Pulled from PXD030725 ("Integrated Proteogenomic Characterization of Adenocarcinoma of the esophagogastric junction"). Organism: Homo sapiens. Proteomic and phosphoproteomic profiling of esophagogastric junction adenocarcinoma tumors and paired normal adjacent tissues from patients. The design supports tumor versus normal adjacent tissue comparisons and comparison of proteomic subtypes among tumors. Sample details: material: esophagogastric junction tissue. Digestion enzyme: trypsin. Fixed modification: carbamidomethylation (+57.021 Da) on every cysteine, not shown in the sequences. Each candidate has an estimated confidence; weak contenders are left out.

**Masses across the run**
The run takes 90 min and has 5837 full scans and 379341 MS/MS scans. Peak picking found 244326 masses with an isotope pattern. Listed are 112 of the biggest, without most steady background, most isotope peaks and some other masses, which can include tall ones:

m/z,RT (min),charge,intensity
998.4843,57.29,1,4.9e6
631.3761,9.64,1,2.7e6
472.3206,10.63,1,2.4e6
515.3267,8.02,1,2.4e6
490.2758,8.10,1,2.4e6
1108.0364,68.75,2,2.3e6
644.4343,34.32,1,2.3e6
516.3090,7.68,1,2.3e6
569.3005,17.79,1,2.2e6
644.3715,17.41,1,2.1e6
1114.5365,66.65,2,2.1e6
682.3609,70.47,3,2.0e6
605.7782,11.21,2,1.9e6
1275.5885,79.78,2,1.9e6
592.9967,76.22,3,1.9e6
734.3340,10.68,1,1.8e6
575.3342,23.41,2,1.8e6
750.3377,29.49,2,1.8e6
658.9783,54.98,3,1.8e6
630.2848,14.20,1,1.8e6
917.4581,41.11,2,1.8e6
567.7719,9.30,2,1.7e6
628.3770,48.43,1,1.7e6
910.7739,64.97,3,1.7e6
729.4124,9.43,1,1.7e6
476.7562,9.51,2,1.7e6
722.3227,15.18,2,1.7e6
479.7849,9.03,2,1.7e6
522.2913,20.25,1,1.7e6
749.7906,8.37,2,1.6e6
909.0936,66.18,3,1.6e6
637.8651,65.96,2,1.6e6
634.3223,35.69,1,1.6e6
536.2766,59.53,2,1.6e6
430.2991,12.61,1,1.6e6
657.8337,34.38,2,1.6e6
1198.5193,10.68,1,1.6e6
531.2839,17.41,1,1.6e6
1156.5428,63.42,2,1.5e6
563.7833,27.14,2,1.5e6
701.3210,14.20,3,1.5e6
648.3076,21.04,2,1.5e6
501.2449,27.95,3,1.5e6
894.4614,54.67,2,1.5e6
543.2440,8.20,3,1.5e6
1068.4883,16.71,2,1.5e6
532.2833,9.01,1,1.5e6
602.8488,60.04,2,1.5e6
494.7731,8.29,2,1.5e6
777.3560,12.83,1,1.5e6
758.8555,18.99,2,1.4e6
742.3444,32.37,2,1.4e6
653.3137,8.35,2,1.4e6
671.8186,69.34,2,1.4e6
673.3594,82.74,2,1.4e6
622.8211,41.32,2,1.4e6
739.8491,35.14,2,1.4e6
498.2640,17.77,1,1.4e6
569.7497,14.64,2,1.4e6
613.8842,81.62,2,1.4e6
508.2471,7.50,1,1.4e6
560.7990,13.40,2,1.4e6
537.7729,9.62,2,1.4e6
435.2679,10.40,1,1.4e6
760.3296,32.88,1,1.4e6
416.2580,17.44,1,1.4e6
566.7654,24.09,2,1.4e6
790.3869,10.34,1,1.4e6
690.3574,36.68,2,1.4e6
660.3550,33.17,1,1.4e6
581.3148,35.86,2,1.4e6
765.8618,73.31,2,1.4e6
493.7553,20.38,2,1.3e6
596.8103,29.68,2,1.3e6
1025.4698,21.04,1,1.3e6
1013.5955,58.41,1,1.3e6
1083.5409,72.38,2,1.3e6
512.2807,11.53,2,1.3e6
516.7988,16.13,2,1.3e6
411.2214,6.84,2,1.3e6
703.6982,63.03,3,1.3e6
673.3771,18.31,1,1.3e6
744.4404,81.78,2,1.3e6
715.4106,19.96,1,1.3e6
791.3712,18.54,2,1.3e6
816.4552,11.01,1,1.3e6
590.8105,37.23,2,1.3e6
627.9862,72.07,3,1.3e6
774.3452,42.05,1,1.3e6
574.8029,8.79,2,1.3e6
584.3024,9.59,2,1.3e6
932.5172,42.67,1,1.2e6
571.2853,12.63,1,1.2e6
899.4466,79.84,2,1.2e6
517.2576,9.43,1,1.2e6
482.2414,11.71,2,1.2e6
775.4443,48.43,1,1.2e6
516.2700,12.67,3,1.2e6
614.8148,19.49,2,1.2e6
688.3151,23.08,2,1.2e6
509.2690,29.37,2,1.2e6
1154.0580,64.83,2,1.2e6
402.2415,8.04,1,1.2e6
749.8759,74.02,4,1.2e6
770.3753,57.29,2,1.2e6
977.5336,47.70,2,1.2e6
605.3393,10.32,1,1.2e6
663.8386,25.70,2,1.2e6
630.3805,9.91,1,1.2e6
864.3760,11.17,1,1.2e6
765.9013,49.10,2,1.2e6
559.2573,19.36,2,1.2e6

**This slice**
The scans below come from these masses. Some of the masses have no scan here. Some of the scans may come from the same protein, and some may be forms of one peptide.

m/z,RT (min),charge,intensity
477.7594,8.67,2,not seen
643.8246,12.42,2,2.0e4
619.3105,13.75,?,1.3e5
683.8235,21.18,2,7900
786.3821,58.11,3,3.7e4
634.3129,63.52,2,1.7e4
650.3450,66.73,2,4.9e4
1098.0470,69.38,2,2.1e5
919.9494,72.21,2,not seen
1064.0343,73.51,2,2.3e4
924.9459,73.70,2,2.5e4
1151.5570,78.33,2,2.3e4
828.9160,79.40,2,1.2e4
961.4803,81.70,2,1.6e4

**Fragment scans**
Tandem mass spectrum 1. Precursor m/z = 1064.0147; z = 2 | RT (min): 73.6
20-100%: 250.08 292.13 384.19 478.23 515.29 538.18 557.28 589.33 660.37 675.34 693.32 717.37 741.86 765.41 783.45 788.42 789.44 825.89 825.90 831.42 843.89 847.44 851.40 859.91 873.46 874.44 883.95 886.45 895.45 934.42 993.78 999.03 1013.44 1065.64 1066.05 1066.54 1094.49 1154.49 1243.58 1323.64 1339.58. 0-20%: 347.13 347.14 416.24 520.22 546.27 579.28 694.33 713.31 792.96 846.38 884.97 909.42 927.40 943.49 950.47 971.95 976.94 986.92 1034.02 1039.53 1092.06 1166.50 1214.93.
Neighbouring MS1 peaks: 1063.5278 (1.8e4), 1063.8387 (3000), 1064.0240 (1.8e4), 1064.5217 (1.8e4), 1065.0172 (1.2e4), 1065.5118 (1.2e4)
Possible identities:
  LFLSQAGAGSTCQINTSVCL	0.90
Source protein: Delta-sarcoglycan (SGCD, Q92629)
Fragment annotation:
  292.13 y2+
  478.23 y4+
  579.28 y5+
  589.33 b5+
  660.37 b6+
  693.32 y6+
  717.37 b7+
  788.42 b8+
  1094.49 y9+
  1339.58 y12+

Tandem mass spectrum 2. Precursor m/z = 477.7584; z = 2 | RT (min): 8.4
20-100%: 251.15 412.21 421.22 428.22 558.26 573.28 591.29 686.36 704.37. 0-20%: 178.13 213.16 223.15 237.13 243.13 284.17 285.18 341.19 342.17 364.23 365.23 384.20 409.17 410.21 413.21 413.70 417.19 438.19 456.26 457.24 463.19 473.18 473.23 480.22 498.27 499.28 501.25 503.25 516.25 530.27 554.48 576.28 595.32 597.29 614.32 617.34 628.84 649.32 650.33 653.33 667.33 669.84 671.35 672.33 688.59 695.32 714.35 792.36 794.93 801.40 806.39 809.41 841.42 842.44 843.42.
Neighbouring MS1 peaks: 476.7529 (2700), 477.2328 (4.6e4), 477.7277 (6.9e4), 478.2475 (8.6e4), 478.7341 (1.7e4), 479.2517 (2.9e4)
Possible identities:
  LHLYSGHK	0.99
Source protein: Inactive ubiquitin thioesterase OTULINL (OTULINL, Q9NUU6)
Fragment annotation:
  223.15 a2+
  251.15 b2+
  284.17 y2+
  341.19 y3+
  364.23 b3+
  410.21 y4-H2O+
  412.21 y7-H2O++
  421.22 y7++
  428.22 y4+
  573.28 y5-H2O+
  591.29 y5+
  614.32 b5+
  653.33 b6-H2O+
  671.35 b6+
  686.36 y6-H2O+
  704.37 y6+
  841.42 y7+

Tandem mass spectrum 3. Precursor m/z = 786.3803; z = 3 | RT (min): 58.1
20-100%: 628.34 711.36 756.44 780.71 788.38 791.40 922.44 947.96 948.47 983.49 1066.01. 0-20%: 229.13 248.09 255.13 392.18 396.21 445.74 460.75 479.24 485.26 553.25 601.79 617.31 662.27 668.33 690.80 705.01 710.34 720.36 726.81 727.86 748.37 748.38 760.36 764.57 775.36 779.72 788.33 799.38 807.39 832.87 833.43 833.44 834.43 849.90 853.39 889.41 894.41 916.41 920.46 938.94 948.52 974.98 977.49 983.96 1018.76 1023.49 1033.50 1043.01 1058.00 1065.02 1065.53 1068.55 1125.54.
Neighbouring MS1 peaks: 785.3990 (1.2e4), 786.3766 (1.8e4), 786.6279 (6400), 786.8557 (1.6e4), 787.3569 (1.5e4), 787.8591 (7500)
Possible identities:
  VFEICVCANGRLFLSQAGAGST	0.60
Source protein: Delta-sarcoglycan (SGCD, Q92629), if the peptide is right
Fragment annotation:
  392.18 y5+
  710.34 b12++
  748.37 b6+
  775.36 b13-NH3++
  780.71 p-NH3+++
  791.40 y9+
  920.46 y10-H2O+
  947.96 b16++
  974.98 b17-NH3++
  983.49 b17++

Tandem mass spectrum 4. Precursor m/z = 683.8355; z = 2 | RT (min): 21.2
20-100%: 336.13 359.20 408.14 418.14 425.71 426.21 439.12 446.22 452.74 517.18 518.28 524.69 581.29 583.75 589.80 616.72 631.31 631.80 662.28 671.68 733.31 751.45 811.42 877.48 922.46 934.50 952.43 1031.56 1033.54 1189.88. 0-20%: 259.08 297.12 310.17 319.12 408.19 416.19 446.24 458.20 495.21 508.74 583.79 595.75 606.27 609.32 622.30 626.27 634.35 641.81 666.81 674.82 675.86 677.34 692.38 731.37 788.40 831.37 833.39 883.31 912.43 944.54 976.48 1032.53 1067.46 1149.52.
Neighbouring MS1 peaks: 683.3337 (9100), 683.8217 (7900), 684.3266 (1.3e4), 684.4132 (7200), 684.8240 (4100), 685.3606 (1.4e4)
Possible identities:
  STM[Oxidation]PGSVGPQVYK	0.99
Source protein: Delta-sarcoglycan (SGCD, Q92629)
Fragment annotation:
  310.17 y2+
  336.13 b3+
  581.29 y11-NH3++
  589.80 y11++
  631.31 y12-H2O++
  631.80 y12-NH3++
  634.35 y5+
  674.82 p-H2O++
  733.31 b8+
  877.48 y8+
  934.50 y9+
  1031.56 y10+

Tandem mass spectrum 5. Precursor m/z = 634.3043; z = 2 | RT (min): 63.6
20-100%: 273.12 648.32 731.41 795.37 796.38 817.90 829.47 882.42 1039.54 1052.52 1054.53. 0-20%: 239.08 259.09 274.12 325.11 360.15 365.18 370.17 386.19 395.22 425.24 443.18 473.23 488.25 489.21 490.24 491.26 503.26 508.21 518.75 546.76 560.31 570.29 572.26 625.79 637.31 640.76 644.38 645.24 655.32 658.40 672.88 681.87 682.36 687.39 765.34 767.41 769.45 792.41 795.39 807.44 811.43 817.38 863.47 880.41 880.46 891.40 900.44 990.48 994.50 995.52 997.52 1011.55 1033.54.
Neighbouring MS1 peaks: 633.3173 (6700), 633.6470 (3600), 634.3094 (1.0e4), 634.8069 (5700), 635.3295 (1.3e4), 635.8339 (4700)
Possible identities:
  SQGISFPSWMK	0.99
Source protein: Inactive ubiquitin thioesterase OTULINL (OTULINL, Q9NUU6)
Fragment annotation:
  273.12 b3+
  473.23 b5+
  625.79 p-NH3++
  648.32 y5+
  795.39 y6+
  882.42 y7+
  990.48 b9+
  995.52 y8+
  1052.52 y9+

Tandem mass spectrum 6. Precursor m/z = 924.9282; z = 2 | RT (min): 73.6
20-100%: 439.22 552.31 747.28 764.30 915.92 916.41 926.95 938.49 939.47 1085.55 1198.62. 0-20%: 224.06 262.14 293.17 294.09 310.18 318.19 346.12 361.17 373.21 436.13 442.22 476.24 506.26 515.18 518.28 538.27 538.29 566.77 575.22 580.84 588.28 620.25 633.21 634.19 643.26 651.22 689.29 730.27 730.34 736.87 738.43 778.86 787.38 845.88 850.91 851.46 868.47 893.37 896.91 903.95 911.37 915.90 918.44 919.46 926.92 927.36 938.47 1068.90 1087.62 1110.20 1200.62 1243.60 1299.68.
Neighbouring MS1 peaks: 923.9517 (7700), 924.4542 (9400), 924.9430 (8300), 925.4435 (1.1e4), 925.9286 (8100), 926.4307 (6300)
Possible identities:
  GSMCNTLFSDAILEYK	0.99
Source protein: Inactive ubiquitin thioesterase OTULINL (OTULINL, Q9NUU6)
Fragment annotation:
  310.18 y2+
  436.13 b4+
  439.22 y3+
  552.31 y4+
  633.21 b6-H2O+
  634.19 b6-NH3+
  651.22 b6+
  747.28 b7-NH3+
  764.30 b7+
  778.86 y13-NH3++
  787.38 y13++
  851.46 y7+
  893.37 b8-H2O+
  911.37 b8+
  915.92 p-H2O++
  916.41 p-NH3++
  938.49 y8+
  1085.55 y9+
  1198.62 y10+
  1299.68 y11+

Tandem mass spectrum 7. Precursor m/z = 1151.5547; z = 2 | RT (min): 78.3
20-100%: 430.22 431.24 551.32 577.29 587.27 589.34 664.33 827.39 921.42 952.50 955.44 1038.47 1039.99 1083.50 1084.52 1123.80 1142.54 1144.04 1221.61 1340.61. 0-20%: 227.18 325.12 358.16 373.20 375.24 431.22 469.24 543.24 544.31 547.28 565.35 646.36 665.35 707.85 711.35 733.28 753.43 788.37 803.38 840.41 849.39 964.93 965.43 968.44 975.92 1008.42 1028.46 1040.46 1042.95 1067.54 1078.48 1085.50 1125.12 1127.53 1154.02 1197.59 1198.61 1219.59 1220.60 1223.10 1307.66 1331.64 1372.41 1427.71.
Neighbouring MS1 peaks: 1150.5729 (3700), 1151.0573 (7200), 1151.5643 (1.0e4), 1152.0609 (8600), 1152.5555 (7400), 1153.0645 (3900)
Possible identities:
  LLFSQGCNWIQQYSFGPEK	0.99
Source protein: Inactive ubiquitin thioesterase OTULINL (OTULINL, Q9NUU6)
Fragment annotation:
  227.18 b2+
  373.20 y3+
  430.22 y4+
  577.29 y5+
  589.34 b5+
  646.36 b6+
  664.33 y6+
  788.37 b7-H2O+
  827.39 y7+
  921.42 y15++
  955.44 y8+
  964.93 y16++
  965.43 y16++ isotope
  1038.47 y17++
  1083.50 y9+
  1142.54 p-H2O++
  1219.59 b10+
  1220.60 b10+ isotope
  1221.61 b10+ 2nd isotope
Probable second peptide in the scan: TQDLENFLCNNLQCGSFLK, 2+, precursor 1151.04. Ions: y5+ 551.32, b5+ 587.27, y6+ 711.35, y11+ 1340.61

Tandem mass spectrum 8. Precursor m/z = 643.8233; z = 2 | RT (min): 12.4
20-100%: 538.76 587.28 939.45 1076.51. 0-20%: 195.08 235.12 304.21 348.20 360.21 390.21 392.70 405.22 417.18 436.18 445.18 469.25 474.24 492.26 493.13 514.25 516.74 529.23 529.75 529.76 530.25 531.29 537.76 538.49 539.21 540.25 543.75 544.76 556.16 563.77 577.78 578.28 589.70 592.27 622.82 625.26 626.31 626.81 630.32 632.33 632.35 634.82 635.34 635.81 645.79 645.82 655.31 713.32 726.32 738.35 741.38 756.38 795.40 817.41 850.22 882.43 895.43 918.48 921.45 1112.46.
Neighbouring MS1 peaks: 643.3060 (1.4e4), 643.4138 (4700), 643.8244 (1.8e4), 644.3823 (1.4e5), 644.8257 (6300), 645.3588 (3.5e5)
Possible identities:
  LPHGSYTPTGTR	0.99
Source protein: Delta-sarcoglycan (SGCD, Q92629)
Fragment annotation:
  235.12 int(PH)
  348.20 b3+
  405.22 b4+
  492.26 b5+
  514.25 y5-NH3+
  529.76 y10-H2O++
  530.25 y10-NH3++
  531.29 y5+
  538.76 y10++
  578.28 y11-H2O++
  587.28 y11++
  632.33 y6+
  634.82 p-H2O++
  655.31 b6+
  738.35 b7-H2O+
  795.40 y7+
  882.43 y8+
  921.45 y9-H2O+
  939.45 y9+
  1076.51 y10+

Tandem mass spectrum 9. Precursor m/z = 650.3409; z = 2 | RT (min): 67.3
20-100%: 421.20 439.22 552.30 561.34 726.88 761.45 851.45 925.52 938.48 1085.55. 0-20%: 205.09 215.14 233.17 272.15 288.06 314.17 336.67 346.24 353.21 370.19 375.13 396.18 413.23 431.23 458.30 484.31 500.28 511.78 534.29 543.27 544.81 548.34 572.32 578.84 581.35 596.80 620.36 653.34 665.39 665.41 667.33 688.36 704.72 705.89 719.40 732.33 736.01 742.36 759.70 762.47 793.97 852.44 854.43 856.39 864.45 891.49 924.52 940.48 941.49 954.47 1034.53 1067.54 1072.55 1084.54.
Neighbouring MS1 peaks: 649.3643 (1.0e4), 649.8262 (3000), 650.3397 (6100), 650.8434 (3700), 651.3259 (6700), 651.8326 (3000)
Relative to scan 6, the neutral mass is about 549.17 Da lighter. Shared peaks include that scan's y3+, y4+, y7+, y8+ and y9+.
Possible identities:
  TLFSDAILEYK	0.99
Source protein: Inactive ubiquitin thioesterase OTULINL (OTULINL, Q9NUU6)
Fragment annotation:
  215.14 b2+
  421.20 y3-H2O+
  431.23 b4-H2O+
  439.22 y3+
  534.29 y4-H2O+
  543.27 y9++
  552.30 y4+
  665.39 y5+
  719.40 y6-NH3+
  851.45 y7+
  938.48 y8+
  1067.54 y9-H2O+
  1085.55 y9+

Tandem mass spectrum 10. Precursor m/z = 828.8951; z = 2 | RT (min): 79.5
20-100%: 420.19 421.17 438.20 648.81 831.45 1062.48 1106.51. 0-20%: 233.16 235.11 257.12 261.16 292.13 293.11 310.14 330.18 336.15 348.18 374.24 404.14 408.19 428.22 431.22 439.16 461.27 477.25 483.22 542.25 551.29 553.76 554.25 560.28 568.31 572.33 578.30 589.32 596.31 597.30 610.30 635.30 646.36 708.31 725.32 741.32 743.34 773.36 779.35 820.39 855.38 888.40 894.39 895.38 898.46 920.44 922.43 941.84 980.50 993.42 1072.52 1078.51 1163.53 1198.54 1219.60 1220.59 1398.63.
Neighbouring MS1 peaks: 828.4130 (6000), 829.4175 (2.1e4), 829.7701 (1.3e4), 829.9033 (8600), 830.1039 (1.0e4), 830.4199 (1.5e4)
Compared with scan 7, the neutral mass is about 645.32 Da lighter. Shared peaks include that scan's b5+, b6+ and b10+.
Possible identities:
  LLFSQGCNWIQQY	0.99
Source protein: Inactive ubiquitin thioesterase OTULINL (OTULINL, Q9NUU6)
Fragment annotation:
  292.13 y2-H2O+
  293.11 y2-NH3+
  310.14 y2+
  374.24 b3+
  420.19 y3-H2O+
  421.17 y3-NH3+
  438.20 y3+
  461.27 b4+
  551.29 y4+
  589.32 b5+
  646.36 b6+
  820.39 p-NH3++
  920.44 b8+
  1078.51 a9+
  1106.51 b9+
  1219.60 b10+

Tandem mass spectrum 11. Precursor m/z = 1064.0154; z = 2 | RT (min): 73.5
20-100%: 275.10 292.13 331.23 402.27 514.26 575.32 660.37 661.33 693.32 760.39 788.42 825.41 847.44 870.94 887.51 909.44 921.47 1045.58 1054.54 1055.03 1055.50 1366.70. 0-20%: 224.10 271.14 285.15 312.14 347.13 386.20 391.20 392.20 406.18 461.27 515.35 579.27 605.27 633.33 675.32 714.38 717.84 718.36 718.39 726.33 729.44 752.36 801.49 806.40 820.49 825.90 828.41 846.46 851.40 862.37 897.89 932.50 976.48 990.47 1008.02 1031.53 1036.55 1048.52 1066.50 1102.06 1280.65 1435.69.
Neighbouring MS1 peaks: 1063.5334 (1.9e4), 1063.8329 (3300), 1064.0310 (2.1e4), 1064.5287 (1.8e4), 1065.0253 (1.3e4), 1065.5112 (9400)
Same precursor as scan 1 and at about the same time. Shared peaks include that scan's b6+, b8+, y2+, y5+ and y6+.
Possible identities:
  LFLSQAGAGSTCQINTSVCL	0.90
Source protein: Delta-sarcoglycan (SGCD, Q92629)
Fragment annotation:
  292.13 y2+
  391.20 y3+
  461.27 b4+
  579.27 y5+
  660.37 b6+
  675.32 y6-H2O+
  693.32 y6+
  788.42 b8+
  806.40 y7+
  828.41 b9-NH3+
  932.50 b10+
  1055.50 p-NH3++
Probable second peptide in the scan: NAVTQFVSSM[Oxidation]SASADVLALAK, 2+, precursor 1063.54. Ions: b3+ 285.15, y3+ 331.23, y4+ 402.27, b5+ 514.26, y5+ 515.35, b6+ 661.33, b7+ 760.39, y9+ 887.51, y11+ 1045.58

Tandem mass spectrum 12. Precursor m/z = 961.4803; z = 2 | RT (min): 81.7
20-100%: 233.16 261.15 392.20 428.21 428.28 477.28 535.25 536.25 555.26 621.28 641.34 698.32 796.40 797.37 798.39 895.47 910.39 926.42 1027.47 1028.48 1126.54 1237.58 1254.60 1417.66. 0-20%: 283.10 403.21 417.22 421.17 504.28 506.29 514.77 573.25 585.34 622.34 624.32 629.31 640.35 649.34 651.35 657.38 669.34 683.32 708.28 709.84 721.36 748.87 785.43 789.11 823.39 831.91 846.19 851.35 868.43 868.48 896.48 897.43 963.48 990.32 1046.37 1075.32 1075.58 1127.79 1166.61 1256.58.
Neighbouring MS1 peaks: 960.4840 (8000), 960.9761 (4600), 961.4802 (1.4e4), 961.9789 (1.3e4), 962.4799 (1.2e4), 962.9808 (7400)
Possible identities:
  FIMLYQVTEVYEQMK	0.99
Source protein: Inactive ubiquitin thioesterase OTULINL (OTULINL, Q9NUU6)
Fragment annotation:
  233.16 a2+
  261.15 b2+
  392.20 b3+
  421.17 int(YEQ)
  535.25 y4+
  536.25 int(MLYQ)
  555.26 y9-NH3++
  698.32 y5+
  796.40 b6+
  797.37 y6+
  895.47 b7+
  926.42 y7+
  1027.47 y8+
  1028.48 y8+ isotope
  1126.54 y9+
  1237.58 y10-NH3+
  1254.60 y10+
  1417.66 y11+

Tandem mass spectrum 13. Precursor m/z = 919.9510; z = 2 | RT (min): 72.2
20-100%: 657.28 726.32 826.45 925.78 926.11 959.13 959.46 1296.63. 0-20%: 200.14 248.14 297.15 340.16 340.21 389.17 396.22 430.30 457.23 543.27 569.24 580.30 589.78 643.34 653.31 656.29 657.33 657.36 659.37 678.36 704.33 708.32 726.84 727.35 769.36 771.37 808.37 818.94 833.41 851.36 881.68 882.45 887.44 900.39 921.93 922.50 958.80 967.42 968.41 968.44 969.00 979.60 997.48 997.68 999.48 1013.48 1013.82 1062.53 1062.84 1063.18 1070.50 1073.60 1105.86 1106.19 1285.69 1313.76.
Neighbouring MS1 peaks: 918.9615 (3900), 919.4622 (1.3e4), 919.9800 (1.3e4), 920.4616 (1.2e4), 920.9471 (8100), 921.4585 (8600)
Possible identities:
  NLSVEAEVDLLSYCAR	0.90
Source protein: Inactive ubiquitin thioesterase OTULINL (OTULINL, Q9NUU6)
Fragment annotation:
  200.14 a2+
  297.15 b3-H2O+
  396.22 b4-H2O+
  457.23 int(EVDL)
  543.27 b5+
  569.24 y4+
  656.29 y5+
  704.33 y12-H2O++
  726.32 b7-NH3+
  769.36 y6+
  882.45 y7+
  997.48 y8+
  1296.63 y11+

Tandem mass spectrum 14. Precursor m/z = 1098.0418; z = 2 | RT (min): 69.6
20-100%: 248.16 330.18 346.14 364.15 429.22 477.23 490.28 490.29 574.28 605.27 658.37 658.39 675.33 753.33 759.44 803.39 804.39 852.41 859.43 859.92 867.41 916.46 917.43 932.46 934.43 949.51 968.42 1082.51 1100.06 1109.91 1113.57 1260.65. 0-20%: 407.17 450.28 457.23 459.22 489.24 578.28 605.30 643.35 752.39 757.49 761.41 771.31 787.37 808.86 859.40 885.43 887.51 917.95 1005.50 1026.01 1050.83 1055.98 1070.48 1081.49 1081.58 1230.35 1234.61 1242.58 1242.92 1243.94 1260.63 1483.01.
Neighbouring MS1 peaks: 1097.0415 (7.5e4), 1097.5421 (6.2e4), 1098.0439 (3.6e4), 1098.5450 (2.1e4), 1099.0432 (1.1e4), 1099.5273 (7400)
Possible identities: no confident match

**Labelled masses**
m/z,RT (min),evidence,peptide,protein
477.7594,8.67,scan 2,LHLYSGHK,OTULINL
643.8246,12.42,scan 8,LPHGSYTPTGTR,SGCD
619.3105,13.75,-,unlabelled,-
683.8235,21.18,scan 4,STM[Oxidation]PGSVGPQVYK,SGCD
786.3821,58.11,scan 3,VFEICVCANGRLFLSQAGAGST (uncertain),"SGCD, if the peptide is right"
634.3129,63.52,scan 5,SQGISFPSWMK,OTULINL
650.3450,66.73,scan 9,TLFSDAILEYK,OTULINL
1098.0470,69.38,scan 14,unlabelled,-
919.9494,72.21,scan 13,NLSVEAEVDLLSYCAR,OTULINL
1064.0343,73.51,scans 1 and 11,LFLSQAGAGSTCQINTSVCL,SGCD
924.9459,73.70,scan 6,GSMCNTLFSDAILEYK,OTULINL
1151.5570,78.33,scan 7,LLFSQGCNWIQQYSFGPEK,OTULINL
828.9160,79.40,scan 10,LLFSQGCNWIQQY,OTULINL
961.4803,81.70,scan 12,FIMLYQVTEVYEQMK,OTULINL

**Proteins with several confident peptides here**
- Scans 1, 4, 8 and 11: 3 peptides of Delta-sarcoglycan (SGCD, Q92629). These scans cover residues 11-23, 245-256 and 270-289 of its 289 residues. Scan 3 may belong here too.
- Scans 2, 5, 6, 7, 9, 10, 12 and 13: 8 peptides of Inactive ubiquitin thioesterase OTULINL (OTULINL, Q9NUU6). These scans cover residues 65-72, 87-102, 150-160, 171-189, 223-238 and 245-259 of its 356 residues.